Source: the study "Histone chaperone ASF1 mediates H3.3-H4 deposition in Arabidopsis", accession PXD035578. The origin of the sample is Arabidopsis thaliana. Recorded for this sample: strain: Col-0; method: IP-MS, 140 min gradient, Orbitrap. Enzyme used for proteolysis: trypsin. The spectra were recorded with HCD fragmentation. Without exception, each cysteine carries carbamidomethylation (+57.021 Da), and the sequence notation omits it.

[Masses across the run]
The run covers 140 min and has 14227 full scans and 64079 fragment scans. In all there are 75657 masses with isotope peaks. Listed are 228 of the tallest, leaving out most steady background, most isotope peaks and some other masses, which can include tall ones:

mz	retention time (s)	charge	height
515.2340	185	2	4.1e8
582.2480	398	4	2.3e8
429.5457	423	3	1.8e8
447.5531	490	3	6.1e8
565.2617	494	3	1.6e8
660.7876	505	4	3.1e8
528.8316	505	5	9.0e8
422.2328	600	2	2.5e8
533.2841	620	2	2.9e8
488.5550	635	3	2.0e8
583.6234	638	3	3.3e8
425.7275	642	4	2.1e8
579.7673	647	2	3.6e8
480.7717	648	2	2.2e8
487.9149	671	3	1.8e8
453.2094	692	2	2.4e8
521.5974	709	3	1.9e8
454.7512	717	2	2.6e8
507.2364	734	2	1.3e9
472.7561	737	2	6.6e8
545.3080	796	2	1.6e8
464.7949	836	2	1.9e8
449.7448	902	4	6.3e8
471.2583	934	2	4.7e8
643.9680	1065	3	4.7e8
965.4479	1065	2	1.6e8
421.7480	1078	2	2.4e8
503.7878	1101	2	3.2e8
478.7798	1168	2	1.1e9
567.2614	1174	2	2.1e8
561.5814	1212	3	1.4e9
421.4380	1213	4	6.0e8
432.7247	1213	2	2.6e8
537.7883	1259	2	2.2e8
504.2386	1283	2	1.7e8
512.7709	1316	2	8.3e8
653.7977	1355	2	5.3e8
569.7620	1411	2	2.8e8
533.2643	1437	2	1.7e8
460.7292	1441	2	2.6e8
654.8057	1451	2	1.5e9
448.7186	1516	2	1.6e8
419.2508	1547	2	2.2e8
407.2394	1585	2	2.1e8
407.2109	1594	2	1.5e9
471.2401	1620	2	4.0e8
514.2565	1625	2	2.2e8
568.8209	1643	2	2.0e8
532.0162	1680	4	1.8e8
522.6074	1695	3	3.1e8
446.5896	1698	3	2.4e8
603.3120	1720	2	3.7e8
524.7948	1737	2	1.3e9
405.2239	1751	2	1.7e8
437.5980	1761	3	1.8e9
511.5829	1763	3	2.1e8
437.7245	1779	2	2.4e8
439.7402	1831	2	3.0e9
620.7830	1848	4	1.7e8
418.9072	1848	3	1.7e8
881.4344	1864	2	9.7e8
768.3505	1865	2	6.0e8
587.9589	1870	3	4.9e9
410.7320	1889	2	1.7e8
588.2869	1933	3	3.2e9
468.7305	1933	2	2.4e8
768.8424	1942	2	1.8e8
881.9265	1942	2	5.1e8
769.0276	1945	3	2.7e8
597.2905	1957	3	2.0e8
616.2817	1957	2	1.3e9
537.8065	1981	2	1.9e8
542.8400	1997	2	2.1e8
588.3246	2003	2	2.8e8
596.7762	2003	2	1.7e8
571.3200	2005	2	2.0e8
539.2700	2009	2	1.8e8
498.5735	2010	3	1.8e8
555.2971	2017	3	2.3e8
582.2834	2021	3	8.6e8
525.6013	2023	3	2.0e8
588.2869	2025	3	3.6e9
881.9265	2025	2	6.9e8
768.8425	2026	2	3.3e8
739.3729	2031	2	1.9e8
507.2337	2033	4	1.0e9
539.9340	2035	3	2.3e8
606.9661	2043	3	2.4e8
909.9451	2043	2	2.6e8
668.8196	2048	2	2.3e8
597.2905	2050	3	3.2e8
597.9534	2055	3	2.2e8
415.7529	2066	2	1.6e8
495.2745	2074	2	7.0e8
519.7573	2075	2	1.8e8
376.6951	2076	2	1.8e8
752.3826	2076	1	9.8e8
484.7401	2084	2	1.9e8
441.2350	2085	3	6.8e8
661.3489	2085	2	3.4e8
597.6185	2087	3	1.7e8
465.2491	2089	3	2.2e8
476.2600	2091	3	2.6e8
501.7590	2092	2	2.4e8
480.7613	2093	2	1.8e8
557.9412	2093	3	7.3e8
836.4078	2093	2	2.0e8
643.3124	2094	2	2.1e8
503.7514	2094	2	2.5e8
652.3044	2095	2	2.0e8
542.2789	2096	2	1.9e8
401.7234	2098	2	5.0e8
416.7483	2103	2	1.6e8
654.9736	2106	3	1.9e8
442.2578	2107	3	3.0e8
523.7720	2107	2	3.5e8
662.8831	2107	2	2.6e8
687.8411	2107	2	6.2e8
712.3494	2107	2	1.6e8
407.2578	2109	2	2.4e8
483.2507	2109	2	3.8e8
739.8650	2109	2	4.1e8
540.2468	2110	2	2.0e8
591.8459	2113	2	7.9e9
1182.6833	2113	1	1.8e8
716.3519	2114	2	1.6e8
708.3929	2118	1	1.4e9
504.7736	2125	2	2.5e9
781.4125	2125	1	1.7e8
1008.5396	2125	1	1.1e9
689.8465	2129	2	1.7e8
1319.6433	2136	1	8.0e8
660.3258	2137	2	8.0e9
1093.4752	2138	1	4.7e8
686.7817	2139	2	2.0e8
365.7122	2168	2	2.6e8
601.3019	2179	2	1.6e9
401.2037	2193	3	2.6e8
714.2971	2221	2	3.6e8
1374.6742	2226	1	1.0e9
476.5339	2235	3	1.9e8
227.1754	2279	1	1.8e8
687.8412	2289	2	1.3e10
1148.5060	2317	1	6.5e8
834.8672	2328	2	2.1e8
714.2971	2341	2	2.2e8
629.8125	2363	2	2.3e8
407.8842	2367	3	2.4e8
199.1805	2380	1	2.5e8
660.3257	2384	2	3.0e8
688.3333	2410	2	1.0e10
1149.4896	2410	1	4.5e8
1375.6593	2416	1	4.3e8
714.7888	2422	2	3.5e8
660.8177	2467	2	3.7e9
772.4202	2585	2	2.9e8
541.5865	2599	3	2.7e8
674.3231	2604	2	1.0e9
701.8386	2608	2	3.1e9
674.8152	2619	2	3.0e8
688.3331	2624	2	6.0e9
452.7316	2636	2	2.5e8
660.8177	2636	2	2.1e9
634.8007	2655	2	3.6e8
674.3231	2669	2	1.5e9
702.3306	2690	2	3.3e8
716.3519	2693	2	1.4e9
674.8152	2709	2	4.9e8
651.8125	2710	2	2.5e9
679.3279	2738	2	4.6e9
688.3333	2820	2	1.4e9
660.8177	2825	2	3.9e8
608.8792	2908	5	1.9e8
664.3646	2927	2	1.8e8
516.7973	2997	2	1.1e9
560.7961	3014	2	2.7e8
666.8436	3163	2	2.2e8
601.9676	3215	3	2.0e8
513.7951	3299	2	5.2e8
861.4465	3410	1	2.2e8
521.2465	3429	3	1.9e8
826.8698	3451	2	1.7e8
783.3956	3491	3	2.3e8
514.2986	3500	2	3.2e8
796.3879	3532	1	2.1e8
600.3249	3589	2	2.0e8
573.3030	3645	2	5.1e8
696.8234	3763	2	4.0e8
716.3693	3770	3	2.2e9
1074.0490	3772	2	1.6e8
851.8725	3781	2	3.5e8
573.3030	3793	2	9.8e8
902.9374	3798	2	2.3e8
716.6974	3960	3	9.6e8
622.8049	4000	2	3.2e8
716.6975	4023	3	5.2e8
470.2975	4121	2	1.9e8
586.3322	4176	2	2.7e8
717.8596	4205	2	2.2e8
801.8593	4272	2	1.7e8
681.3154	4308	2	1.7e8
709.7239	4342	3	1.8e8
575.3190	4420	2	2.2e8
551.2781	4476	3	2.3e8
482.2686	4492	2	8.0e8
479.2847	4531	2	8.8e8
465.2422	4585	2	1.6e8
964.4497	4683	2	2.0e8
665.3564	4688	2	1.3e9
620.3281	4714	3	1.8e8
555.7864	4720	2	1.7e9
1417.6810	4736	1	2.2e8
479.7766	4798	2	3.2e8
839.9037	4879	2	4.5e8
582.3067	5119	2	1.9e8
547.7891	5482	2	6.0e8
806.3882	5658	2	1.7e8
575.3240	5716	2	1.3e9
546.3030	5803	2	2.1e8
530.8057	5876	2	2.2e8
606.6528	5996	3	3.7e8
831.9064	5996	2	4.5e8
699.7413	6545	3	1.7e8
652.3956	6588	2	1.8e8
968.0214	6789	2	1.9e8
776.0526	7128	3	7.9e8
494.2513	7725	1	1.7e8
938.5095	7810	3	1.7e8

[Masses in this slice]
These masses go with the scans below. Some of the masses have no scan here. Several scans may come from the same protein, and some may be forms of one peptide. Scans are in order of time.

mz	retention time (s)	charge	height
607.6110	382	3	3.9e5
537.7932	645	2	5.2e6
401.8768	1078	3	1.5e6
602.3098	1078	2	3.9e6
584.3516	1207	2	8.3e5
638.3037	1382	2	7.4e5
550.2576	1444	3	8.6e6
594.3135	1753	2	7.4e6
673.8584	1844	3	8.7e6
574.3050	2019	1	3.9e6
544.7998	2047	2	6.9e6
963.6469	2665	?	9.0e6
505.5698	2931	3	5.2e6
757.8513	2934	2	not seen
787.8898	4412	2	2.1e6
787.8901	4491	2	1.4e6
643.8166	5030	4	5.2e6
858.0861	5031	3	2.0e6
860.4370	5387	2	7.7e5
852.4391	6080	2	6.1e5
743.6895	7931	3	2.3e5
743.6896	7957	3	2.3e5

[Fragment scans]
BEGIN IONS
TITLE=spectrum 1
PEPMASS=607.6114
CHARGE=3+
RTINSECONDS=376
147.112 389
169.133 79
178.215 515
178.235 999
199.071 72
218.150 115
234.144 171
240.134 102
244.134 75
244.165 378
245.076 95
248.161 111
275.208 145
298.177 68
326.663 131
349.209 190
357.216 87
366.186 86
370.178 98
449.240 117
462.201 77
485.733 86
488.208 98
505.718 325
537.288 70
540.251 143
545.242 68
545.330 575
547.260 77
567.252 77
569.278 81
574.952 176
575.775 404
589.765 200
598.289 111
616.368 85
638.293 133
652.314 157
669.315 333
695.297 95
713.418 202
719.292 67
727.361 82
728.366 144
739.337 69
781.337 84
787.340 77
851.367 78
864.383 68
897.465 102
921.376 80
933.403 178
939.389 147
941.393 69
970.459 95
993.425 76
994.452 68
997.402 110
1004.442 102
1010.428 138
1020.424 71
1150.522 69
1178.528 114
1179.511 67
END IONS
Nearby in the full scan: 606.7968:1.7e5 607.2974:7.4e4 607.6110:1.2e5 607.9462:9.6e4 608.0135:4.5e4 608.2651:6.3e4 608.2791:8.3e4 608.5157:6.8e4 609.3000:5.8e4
Ions assigned: y1 = 147.112, y6++ = 326.663, y7++ = 370.178, y6 = 652.314, y7 = 739.337, y15-NH3++ = 781.337
Proposed peptides:
1. EILYTASCGSSYGGPMK - very low
Protein: Ubiquitin carboxyl-terminal hydrolase 8 (UBP8, Q9C585), if the peptide is right

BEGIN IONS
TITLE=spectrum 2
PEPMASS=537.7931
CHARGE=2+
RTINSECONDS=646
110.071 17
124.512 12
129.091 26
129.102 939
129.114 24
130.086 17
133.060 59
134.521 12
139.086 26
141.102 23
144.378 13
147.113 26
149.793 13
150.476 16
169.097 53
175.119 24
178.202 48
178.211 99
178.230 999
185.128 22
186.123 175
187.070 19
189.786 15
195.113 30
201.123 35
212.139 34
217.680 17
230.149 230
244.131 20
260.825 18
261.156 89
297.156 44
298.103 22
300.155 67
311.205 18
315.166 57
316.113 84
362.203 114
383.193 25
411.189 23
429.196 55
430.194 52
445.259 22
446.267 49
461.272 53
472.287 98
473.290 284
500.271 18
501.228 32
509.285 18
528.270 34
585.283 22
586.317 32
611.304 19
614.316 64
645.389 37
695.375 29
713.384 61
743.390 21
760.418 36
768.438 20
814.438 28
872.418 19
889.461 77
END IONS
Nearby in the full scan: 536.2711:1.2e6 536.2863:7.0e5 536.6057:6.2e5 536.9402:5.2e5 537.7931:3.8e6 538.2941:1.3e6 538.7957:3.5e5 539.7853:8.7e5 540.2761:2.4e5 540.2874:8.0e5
Ions assigned: y1-H2O = 129.102, y1-NH3 = 130.086, y1 = 147.113, b2 = 244.131, y2 = 261.156, b3-H2O = 297.156, b3 = 315.166, y7-NH3 = 743.390, y7 = 760.418, b8 = 814.438
Proposed peptides:
1. KDATVGELNK - low
2. GKSWQRGQK - very low
Another sequence also explains some of the peaks.
Protein: Cell division control protein 6 homolog B (CDC6B, Q8W032), if the peptide is right

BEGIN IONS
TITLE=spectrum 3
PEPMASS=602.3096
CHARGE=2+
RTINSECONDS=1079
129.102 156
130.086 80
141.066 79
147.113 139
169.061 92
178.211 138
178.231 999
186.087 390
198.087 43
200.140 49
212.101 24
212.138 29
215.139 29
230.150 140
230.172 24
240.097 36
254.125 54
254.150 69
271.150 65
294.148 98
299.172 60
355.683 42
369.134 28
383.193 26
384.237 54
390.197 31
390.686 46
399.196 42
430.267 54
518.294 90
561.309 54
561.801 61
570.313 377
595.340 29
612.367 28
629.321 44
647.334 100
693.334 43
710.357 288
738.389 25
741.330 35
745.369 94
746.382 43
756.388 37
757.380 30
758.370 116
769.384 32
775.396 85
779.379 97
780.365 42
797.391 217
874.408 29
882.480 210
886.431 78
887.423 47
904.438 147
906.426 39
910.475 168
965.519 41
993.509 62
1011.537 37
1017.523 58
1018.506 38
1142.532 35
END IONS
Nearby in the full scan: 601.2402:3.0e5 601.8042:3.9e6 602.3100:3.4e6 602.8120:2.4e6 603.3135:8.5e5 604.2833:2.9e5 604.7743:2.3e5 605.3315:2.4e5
Ions assigned: y1-H2O = 129.102, y1-NH3 = 130.086, y1 = 147.113, y2-CH4SO = 230.150, b2-NH3 = 254.125, b2 = 271.150, y2 = 294.148, b6++ = 355.683, b3 = 384.237, b7-H2O++ = 390.197, b7-NH3++ = 390.686, b7++ = 399.196, y4-CH4SO = 430.267, precursor-CH4SO++ = 570.313, b5 = 595.340, b6-NH3 = 693.334, b6 = 710.357, y7-CH4SO = 756.388, b7-H2O = 779.379, b7-NH3 = 780.365, b7 = 797.391, a8 = 882.480, b8 = 910.475, b9-CH4SO = 993.509
Proposed peptides:
1. NRLPNDSLM(ox)K - high
Protein: Ribosome production factor 2 homolog (At3g23620, Q9LUG5)
Another precursor seems to contribute: ANIEQEGNTVK, charge 2, m/z 601.80; its peaks: b2 = 186.087, b3 = 299.172, y5 = 518.294, y6 = 647.334, y7 = 775.396, y8 = 904.438, y9 = 1017.523

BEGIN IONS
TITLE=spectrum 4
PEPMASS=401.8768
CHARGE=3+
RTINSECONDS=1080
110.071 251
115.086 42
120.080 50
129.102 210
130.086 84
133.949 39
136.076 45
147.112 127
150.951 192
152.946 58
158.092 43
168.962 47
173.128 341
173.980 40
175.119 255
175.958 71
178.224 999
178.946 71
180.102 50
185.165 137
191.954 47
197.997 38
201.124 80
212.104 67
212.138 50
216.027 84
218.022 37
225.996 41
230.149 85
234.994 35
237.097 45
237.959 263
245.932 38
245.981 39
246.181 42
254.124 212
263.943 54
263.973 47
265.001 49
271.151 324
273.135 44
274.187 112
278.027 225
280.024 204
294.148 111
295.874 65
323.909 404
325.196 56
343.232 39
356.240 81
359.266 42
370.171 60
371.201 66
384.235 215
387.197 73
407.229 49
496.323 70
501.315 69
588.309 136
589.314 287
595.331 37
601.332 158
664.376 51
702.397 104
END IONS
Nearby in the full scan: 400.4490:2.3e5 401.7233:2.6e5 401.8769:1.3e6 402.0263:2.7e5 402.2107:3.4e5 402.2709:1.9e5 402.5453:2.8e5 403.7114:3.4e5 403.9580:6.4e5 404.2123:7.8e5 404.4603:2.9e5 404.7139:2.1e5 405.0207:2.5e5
The same neutral mass as scan 3, at another charge and at about the same time. Shared peaks include scan 3's b2, b3, b5, y1 and y2.
Ions assigned: y1-H2O = 129.102, y1-NH3 = 130.086, y1 = 147.112, y2-CH4SO = 230.149, b2-NH3 = 254.124, b2 = 271.151, y2 = 294.148, y3-CH4SO = 343.232, a3 = 356.240, b3 = 384.235, y3 = 407.229, b5 = 595.331
Proposed peptides:
1. NRLPNDSLM(ox)K - high
Protein: Ribosome production factor 2 homolog (At3g23620, Q9LUG5)

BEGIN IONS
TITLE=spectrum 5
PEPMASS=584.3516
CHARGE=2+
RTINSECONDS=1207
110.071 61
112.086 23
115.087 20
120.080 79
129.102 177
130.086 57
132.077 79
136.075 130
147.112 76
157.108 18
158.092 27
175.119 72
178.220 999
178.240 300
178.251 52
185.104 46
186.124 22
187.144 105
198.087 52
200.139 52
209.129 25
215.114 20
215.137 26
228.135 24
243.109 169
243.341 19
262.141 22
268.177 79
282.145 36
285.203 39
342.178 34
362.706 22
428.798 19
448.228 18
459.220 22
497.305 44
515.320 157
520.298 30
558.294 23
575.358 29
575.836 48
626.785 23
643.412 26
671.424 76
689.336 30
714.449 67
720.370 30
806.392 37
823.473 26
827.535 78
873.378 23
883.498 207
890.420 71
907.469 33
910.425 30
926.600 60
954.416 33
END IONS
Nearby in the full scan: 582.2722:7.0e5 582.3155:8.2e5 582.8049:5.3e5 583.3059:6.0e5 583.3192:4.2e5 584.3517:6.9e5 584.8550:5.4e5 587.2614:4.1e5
Ions assigned: imm. R-NH3 = 112.086, y1-H2O = 157.108, y1-NH3 = 158.092, y1 = 175.119, y2-NH3 = 215.114, b2-NH3 = 268.177, b2 = 285.203, b6++ = 362.706, b9++ = 497.305, y9++ = 520.298, precursor-NH3++ = 575.836, y6 = 671.424, b7 = 823.473, y8 = 883.498
Proposed peptides:
1. KRPDNLVLGR - high
Protein: Ribosome production factor 2 homolog (At3g23620, Q9LUG5)

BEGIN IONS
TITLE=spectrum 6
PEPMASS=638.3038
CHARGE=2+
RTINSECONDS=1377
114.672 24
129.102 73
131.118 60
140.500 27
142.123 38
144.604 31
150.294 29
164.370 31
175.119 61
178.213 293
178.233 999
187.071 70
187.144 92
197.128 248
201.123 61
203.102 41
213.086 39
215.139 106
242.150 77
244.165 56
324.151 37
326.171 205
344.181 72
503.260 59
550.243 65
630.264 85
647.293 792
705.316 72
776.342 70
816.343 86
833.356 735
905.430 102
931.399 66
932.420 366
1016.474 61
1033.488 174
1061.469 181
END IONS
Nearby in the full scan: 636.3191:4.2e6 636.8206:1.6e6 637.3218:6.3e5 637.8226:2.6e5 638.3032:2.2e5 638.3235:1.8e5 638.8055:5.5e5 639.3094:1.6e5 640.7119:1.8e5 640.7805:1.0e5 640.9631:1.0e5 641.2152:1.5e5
Ions assigned: y1 = 175.119, internal-GE = 187.071, a2 = 187.144, b2-H2O = 197.128, b2 = 215.139, y5++ = 324.151, b3-H2O = 326.171, b3 = 344.181, y4 = 550.243, y5-NH3 = 630.264, y5 = 647.293, y6 = 776.342, y7 = 833.356, y8 = 932.420, y9 = 1061.469
Proposed peptides:
1. LTEVGEPSQCR - high
Protein: Topless-related protein 1 (TPR1, Q0WV90)

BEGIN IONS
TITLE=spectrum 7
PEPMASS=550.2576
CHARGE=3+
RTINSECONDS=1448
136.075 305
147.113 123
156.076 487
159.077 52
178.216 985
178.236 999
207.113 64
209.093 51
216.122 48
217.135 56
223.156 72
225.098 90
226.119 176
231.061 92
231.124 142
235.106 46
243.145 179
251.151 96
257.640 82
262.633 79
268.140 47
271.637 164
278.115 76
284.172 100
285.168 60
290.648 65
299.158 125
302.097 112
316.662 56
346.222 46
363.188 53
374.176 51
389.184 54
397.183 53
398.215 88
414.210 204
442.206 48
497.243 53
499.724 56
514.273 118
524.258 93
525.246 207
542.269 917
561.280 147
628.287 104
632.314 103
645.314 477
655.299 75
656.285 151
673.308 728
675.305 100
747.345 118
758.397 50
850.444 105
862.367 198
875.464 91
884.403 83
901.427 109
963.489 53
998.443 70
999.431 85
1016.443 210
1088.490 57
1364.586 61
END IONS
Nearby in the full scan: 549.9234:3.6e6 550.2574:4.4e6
Ions assigned: none
Proposed peptides: unknown

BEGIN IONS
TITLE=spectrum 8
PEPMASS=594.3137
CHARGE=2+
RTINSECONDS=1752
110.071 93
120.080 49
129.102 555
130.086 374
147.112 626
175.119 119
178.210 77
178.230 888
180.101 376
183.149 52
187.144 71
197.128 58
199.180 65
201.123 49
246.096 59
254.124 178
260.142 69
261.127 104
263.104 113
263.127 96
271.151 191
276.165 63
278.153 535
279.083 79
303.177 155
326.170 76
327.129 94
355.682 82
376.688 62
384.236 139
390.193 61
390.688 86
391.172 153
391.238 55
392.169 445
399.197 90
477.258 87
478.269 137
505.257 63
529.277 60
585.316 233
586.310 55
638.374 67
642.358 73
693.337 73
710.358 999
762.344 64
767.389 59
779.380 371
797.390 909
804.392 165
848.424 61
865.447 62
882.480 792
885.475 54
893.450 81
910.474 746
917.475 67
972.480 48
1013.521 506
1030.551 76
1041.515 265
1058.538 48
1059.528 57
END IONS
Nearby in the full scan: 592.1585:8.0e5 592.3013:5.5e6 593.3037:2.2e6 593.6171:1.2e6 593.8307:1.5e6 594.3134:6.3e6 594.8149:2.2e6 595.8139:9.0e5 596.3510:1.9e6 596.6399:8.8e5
Compared with scan 3, this peptide measures about 15.99 Da lighter. Recurring here: that scan's b2, b3, b6, b6++, b7, b7++, b8 and y1. Shifted by that mass: that scan's y2 to 278.153.
Ions assigned: y1-H2O = 129.102, y1-NH3 = 130.086, y1 = 147.112, internal-SL = 201.123, b2-NH3 = 254.124, y2-H2O = 260.142, y2-NH3 = 261.127, b2 = 271.151, y2 = 278.153, internal-PND = 327.129, b6++ = 355.682, b3 = 384.236, b7-H2O++ = 390.193, b7-NH3++ = 390.688, y3 = 391.238, b7++ = 399.197, y4 = 478.269, b6-NH3 = 693.337, b6 = 710.358, b7-H2O = 779.380, b7 = 797.390, y7 = 804.392, a8 = 882.480, b8-NH3 = 893.450, b8 = 910.474, y8 = 917.475, a9 = 1013.521, b9 = 1041.515
Proposed peptides:
1. NRLPNDSLMK - high
Protein: Ribosome production factor 2 homolog (At3g23620, Q9LUG5)

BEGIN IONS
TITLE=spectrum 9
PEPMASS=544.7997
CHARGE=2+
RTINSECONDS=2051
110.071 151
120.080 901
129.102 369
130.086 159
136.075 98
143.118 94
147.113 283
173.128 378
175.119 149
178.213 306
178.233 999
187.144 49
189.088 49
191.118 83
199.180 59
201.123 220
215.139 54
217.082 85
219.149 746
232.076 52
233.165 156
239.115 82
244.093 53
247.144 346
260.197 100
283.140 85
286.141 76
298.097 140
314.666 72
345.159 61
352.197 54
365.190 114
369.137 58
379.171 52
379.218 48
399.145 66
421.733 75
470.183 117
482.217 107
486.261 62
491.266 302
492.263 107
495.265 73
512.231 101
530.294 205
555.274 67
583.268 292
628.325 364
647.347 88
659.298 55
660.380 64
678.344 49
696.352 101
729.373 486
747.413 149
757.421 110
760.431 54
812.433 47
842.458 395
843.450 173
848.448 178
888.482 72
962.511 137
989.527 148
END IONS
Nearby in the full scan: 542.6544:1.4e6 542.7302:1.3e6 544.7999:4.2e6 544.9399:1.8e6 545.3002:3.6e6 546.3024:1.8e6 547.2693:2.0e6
Ions assigned: imm. H = 110.071, imm. F = 120.080, y1-H2O = 129.102, y1-NH3 = 130.086, y1 = 147.113, internal-LT-CO = 187.144, internal-LT = 215.139, a2 = 219.149, internal-CA = 232.076, internal-TH = 239.115, b2 = 247.144, y2 = 260.197, internal-HC = 298.097, y5++ = 314.666, internal-CAL = 345.159, internal-LTH = 352.197, y6++ = 365.190, internal-HCA = 369.137, internal-THC = 399.145, y7++ = 421.733, internal-THCA = 470.183, internal-HCAL = 482.217, y8-H2O++ = 486.261, y4 = 491.266, y8++ = 495.265, internal-LTHC = 512.231, y5 = 628.325, y6 = 729.373, y7 = 842.458, y8 = 989.527
Proposed peptides:
1. VFLTHCALK - high
Protein: Ribosome production factor 2 homolog (At3g23620, Q9LUG5)

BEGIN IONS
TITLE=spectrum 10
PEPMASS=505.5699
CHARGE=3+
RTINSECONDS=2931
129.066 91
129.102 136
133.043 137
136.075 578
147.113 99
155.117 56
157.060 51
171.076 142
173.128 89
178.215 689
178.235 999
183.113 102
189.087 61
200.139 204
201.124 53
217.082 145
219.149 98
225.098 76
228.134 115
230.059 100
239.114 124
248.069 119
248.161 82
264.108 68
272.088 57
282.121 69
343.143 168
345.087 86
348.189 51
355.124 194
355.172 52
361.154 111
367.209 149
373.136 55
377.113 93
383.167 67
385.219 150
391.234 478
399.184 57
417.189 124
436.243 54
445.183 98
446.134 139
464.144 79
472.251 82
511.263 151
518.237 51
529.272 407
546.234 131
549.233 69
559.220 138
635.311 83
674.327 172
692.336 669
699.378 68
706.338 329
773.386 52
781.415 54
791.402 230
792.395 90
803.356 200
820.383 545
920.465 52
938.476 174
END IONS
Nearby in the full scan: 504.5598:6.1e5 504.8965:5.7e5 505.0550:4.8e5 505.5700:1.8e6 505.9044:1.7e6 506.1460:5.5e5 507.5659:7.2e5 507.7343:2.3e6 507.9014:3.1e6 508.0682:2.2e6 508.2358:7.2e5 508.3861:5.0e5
Ions assigned: y1-H2O = 129.102, imm. C(cam) = 133.043, imm. Y = 136.075, y1 = 147.113, a2 = 189.087, b2 = 217.082, y2 = 248.161, internal-GSH-H2O = 264.108, internal-GSH = 282.121, internal-CSI-H2O = 343.143, internal-SIF = 348.189, internal-CSI = 361.154, y3-H2O = 367.209, b3 = 377.113, internal-GSHT = 383.167, y3 = 385.219, internal-YGSH = 445.183, b4-H2O = 446.134, b4 = 464.144, y4 = 472.251, y5-H2O = 511.263, y5 = 529.272, b5-H2O = 559.220, y6-H2O = 674.327, y6 = 692.336, y7-H2O = 773.386, y7 = 791.402, y8-H2O = 920.465, y8 = 938.476
Proposed peptides:
1. TDCSIFVYGSHTK - high
Protein: Ribosome production factor 2 homolog (At3g23620, Q9LUG5)

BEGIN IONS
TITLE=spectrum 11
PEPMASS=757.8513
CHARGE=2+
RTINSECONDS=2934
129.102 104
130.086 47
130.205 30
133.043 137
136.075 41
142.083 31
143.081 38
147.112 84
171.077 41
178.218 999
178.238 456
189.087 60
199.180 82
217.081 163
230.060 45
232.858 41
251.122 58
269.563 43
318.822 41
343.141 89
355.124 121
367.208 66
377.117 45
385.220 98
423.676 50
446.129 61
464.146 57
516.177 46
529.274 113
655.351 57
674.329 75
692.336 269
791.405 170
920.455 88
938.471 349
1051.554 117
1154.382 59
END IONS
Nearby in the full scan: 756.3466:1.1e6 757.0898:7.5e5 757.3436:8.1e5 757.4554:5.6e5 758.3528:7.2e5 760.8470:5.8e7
The same neutral mass as scan 10, at another charge and at about the same time. The peaks in common include scan 10's b3, b4, y1, y3, y5, y6, y7 and y8.
Ions assigned: y1-H2O = 129.102, y1-NH3 = 130.086, imm. C(cam) = 133.043, imm. Y = 136.075, y1 = 147.112, a2 = 189.087, b2 = 217.081, y3-H2O = 367.208, b3 = 377.117, y3 = 385.220, b4-H2O = 446.129, b4 = 464.146, y5 = 529.274, y6-H2O = 674.329, y6 = 692.336, y7 = 791.405, y8-H2O = 920.455, y8 = 938.471, y9 = 1051.554
Proposed peptides:
1. TDCSIFVYGSHTK - high
Protein: Ribosome production factor 2 homolog (At3g23620, Q9LUG5)

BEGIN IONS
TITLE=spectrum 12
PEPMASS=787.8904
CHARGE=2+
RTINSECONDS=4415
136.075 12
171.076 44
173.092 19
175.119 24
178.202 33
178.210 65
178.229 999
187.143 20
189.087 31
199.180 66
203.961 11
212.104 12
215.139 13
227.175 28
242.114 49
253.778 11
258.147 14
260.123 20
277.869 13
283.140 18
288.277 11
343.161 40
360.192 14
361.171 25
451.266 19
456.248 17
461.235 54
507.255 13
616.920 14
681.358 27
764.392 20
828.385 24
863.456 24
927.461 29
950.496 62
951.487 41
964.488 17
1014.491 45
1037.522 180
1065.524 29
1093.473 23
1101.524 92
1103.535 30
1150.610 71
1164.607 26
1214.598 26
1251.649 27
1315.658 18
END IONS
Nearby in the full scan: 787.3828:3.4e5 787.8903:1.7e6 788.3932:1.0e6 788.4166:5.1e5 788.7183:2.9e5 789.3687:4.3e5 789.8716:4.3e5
Ions assigned: imm. Y = 136.075, b2-H2O = 171.076, y1 = 175.119, b2 = 189.087, b3-H2O = 242.114, b3 = 260.123, b4-H2O = 343.161, b4 = 361.171, y3 = 451.266, b5-H2O = 456.248, y5 = 681.358, y6-CH4SO = 764.392, y6 = 828.385, y7-CH4SO = 863.456, y7 = 927.461, y8-CH4SO = 950.496, y8 = 1014.491, y9-CH4SO = 1037.522, y9 = 1101.524, y10-CH4SO = 1150.610, y10 = 1214.598, y11-CH4SO = 1251.649, y11 = 1315.658
Proposed peptides:
1. TSATLSSVM(ox)TELYR - high
Protein: Ribosome production factor 2 homolog (At3g23620, Q9LUG5)

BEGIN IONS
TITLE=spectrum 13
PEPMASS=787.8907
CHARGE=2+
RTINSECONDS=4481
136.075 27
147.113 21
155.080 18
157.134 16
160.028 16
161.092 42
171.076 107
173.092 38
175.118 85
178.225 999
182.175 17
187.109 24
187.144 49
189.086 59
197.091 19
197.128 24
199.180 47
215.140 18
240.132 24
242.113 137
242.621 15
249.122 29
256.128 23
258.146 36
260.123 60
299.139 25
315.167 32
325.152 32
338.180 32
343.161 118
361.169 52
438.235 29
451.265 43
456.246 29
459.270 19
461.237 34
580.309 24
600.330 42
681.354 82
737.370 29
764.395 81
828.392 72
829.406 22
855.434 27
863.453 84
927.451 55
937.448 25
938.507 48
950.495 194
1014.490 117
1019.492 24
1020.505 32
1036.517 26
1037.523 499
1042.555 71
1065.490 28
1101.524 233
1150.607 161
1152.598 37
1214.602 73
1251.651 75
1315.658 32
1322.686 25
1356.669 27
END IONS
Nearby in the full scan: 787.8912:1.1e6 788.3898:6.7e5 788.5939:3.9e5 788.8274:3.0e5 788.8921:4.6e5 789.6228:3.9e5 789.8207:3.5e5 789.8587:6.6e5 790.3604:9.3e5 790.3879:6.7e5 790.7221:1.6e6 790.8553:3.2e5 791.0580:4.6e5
The same precursor as scan 12. Shared peaks include that scan's y3, y5, y6, y7, y8, y9, y10 and y11.
Ions assigned: imm. Y = 136.075, a2 = 161.092, b2-H2O = 171.076, y1 = 175.118, b2 = 189.086, b3-H2O = 242.113, b3 = 260.123, y2 = 338.180, b4-H2O = 343.161, b4 = 361.169, y3 = 451.265, b5-H2O = 456.246, y4 = 580.309, y5 = 681.354, y13++ = 737.370, y6-CH4SO = 764.395, y6 = 828.392, y7 = 927.451, y8-CH4SO = 950.495, y8 = 1014.490, y9-CH4SO = 1037.523, y9 = 1101.524, y10-CH4SO = 1150.607, y10 = 1214.602, y11-CH4SO = 1251.651, y11 = 1315.658, y12-CH4SO = 1322.686
Proposed peptides:
1. TSATLSSVM(ox)TELYR - high
Protein: Ribosome production factor 2 homolog (At3g23620, Q9LUG5)

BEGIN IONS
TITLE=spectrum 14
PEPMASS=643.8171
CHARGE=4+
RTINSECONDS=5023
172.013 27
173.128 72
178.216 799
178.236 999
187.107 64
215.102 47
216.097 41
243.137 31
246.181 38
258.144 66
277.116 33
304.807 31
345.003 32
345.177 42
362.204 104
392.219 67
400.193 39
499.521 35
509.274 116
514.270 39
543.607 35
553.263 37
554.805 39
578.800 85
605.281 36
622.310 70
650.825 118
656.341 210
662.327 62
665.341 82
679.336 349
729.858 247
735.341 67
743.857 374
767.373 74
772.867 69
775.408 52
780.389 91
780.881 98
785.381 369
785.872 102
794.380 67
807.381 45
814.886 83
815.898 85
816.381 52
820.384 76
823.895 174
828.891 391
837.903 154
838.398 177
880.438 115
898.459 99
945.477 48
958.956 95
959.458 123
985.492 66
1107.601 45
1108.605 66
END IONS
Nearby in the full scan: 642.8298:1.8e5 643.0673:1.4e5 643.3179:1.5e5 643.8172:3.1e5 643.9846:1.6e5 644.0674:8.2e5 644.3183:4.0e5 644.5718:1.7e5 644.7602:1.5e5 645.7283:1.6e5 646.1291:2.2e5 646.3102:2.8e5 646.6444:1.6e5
Ions assigned: internal-SQ = 216.097, y2-NH3 = 258.144, internal-FE = 277.116, y3-NH3 = 345.177, y3 = 362.204, b6++ = 392.219, b3 = 400.193, y4 = 509.274, b8++ = 514.270, b9++ = 578.800, b10++ = 622.310, b11++ = 650.825, y5 = 656.341, b12++ = 679.336, b13-NH3++ = 735.341, b13++ = 743.857, y6-H2O = 767.373, y6 = 785.381, b14-NH3++ = 785.872, b14++ = 794.380, b15-H2O++ = 828.891, b15++ = 837.903, b15++ 13C = 838.398, y7 = 898.459, b17++ = 958.956, b17++ 13C = 959.458, y8 = 985.492
Proposed peptides:
1. RNENIRPFESGGETSLEFFSQK - high
Protein: Ribosome production factor 2 homolog (At3g23620, Q9LUG5)

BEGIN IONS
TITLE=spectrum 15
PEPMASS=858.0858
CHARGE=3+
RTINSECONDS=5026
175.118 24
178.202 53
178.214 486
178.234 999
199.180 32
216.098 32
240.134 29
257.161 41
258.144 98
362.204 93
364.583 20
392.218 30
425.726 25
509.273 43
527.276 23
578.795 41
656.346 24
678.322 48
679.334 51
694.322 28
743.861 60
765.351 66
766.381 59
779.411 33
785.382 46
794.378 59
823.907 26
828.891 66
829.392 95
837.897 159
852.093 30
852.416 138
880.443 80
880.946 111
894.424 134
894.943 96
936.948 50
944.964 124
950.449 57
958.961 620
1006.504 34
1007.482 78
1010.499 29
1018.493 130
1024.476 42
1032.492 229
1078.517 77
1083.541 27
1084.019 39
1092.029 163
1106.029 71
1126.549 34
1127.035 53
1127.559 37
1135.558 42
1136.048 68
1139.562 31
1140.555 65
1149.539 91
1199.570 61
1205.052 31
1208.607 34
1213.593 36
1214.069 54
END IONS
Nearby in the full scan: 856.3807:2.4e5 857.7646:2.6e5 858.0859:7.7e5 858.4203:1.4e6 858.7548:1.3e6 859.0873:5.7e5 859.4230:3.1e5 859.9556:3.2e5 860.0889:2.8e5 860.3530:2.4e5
The same neutral mass as scan 14, in a different charge state and at about the same time. Recurring here: that scan's b13++, b14++, b15++, b17++, y3, y4, y5 and y6.
Ions assigned: internal-SQ = 216.098, y2-H2O = 257.161, y2-NH3 = 258.144, y3 = 362.204, b6++ = 392.218, y4 = 509.273, b9++ = 578.795, y5 = 656.346, b12++ = 679.334, b13++ = 743.861, y6 = 785.382, b14++ = 794.378, b15-H2O++ = 828.891, b15-NH3++ = 829.392, b15++ = 837.897, precursor-H2O+++ = 852.093, precursor-NH3+++ = 852.416, y7-H2O = 880.443, b16++ = 894.424, b17-NH3++ = 950.449, b17++ = 958.961, b8-NH3 = 1010.499, b18++ = 1032.492, y19-NH3++ = 1078.517, b19++ = 1106.029, b9-NH3 = 1139.562, b20-H2O++ = 1140.555, b20++ = 1149.539, y21-H2O++ = 1199.570, b21-NH3++ = 1205.052, b21++ = 1213.593
Proposed peptides:
1. RNENIRPFESGGETSLEFFSQK - high
Protein: Ribosome production factor 2 homolog (At3g23620, Q9LUG5)

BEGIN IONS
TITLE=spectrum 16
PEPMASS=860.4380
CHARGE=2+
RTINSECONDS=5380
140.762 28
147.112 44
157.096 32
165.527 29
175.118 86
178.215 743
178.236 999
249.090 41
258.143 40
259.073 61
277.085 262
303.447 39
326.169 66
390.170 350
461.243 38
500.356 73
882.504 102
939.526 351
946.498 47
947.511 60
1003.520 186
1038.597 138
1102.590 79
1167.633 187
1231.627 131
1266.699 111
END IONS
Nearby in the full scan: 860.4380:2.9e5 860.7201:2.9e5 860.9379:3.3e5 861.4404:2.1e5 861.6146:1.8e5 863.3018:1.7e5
Ions assigned: y1 = 175.118, a2 = 249.090, b2-H2O = 259.073, b2 = 277.085, b3-CH4SO = 326.169, b3 = 390.170, y4 = 500.356, y8-CH4SO = 882.504, y9-CH4SO = 939.526, y8 = 946.498, y9 = 1003.520, y10-CH4SO = 1038.597, y10 = 1102.590, y11-CH4SO = 1167.633, y11 = 1231.627, y12-CH4SO = 1266.699
Proposed peptides:
1. M(ox)ELVEVGPSM(ox)DLVIR - high
Protein: Ribosome production factor 2 homolog (At3g23620, Q9LUG5)

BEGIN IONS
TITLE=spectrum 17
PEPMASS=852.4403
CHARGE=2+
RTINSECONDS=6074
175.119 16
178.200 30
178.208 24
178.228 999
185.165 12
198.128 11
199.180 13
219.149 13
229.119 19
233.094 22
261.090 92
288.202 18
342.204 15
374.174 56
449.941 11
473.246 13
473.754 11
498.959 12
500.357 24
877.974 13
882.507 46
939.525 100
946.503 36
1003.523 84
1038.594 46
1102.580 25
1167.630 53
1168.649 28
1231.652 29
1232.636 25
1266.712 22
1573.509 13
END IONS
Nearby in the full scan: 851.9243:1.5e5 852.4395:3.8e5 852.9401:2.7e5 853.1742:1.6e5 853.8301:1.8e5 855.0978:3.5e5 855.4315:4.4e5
Relative to scan 16, the neutral mass is about 16.00 Da lighter. Recurring here: that scan's y1, y4, y8, y9 and y10. Shifted by that mass: that scan's b2 to 261.090, b3 to 374.174.
Ions assigned: y1 = 175.119, a2 = 233.094, b2 = 261.090, y2 = 288.202, internal-ELV = 342.204, b3 = 374.174, b4 = 473.246, y8++ = 473.754, y4 = 500.357, y8-CH4SO = 882.507, y9-CH4SO = 939.525, y8 = 946.503, y9 = 1003.523, y10-CH4SO = 1038.594, y10 = 1102.580, y11-CH4SO = 1167.630, y12-CH4SO = 1266.712
Proposed peptides:
1. MELVEVGPSM(ox)DLVIR - high
Protein: Ribosome production factor 2 homolog (At3g23620, Q9LUG5)

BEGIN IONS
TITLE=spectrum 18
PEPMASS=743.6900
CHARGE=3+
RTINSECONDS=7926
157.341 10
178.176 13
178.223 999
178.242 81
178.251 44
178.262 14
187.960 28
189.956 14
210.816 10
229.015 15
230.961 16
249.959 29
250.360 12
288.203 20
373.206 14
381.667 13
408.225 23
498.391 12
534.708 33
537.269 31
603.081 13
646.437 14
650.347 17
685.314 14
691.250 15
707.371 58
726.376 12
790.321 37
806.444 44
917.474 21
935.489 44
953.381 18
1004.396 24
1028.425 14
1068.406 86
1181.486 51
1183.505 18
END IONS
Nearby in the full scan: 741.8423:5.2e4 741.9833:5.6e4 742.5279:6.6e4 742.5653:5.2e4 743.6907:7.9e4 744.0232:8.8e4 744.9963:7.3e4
Ions assigned: y3 = 408.225, b8++ = 534.708, y4 = 537.269, y5 = 650.347, b5 = 691.250, y6 = 707.371, b6 = 790.321, y7 = 806.444, y8-H2O = 917.474, y8 = 935.489, b7 = 953.381, b8 = 1068.406, b9 = 1181.486
Proposed peptides:
1. M(ox)YDHQVYDLIEVGIENFK - high
Protein: Ribosome production factor 2 homolog (At3g23620, Q9LUG5)

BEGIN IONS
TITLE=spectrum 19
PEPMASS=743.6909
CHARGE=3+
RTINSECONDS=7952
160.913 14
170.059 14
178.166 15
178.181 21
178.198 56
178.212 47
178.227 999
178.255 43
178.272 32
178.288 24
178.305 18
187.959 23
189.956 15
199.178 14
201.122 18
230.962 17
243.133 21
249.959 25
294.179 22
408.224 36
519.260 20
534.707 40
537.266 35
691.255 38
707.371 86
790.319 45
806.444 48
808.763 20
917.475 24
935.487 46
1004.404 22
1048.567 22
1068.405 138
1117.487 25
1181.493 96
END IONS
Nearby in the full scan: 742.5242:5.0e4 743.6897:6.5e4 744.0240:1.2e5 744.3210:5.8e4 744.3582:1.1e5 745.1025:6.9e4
Same precursor as scan 18 and at about the same time. The peaks in common include that scan's b8, b8++, b9, y3, y4, y6, y7 and y8.
Ions assigned: y2 = 294.179, y3 = 408.224, y4-H2O = 519.260, b8++ = 534.707, y4 = 537.266, b5 = 691.255, y6 = 707.371, b6 = 790.319, y7 = 806.444, y8-H2O = 917.475, y8 = 935.487, b8-CH4SO = 1004.404, y9 = 1048.567, b8 = 1068.405, b9-CH4SO = 1117.487, b9 = 1181.493
Proposed peptides:
1. M(ox)YDHQVYDLIEVGIENFK - high
Protein: Ribosome production factor 2 homolog (At3g23620, Q9LUG5)

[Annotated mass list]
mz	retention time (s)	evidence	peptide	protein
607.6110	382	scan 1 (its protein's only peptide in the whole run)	EILYTASCGSSYGGPMK (only a guess)	UBP8, if the peptide is right (rests on one peptide)
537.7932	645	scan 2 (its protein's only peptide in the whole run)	KDATVGELNK (only a guess)	CDC6B, if the peptide is right (rests on one peptide)
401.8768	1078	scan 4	NRLPNDSLM(ox)K	At3g23620
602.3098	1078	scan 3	NRLPNDSLM(ox)K	At3g23620
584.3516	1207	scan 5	KRPDNLVLGR	At3g23620
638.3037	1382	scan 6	LTEVGEPSQCR	TPR1
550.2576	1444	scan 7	unknown	-
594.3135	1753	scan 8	NRLPNDSLMK	At3g23620
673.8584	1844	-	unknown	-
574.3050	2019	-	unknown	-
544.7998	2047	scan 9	VFLTHCALK	At3g23620
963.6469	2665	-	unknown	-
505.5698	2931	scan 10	TDCSIFVYGSHTK	At3g23620
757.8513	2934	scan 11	TDCSIFVYGSHTK	At3g23620
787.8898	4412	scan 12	TSATLSSVM(ox)TELYR	At3g23620
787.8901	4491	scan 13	TSATLSSVM(ox)TELYR	At3g23620
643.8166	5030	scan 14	RNENIRPFESGGETSLEFFSQK	At3g23620
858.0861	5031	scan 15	RNENIRPFESGGETSLEFFSQK	At3g23620
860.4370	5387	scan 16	M(ox)ELVEVGPSM(ox)DLVIR	At3g23620
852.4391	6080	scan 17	MELVEVGPSM(ox)DLVIR	At3g23620
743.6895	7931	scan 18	M(ox)YDHQVYDLIEVGIENFK	At3g23620
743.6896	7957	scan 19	M(ox)YDHQVYDLIEVGIENFK	At3g23620

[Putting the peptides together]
- Scans 3, 4, 5, 8, 9, 10, 11, 12, 13, 14, 15, 16, 17, 18 and 19: 8 peptides of Ribosome production factor 2 homolog (At3g23620, Q9LUG5). These scans cover residues 38-51, 63-125, 197-205, 216-230 and 232-241 of its 314 residues.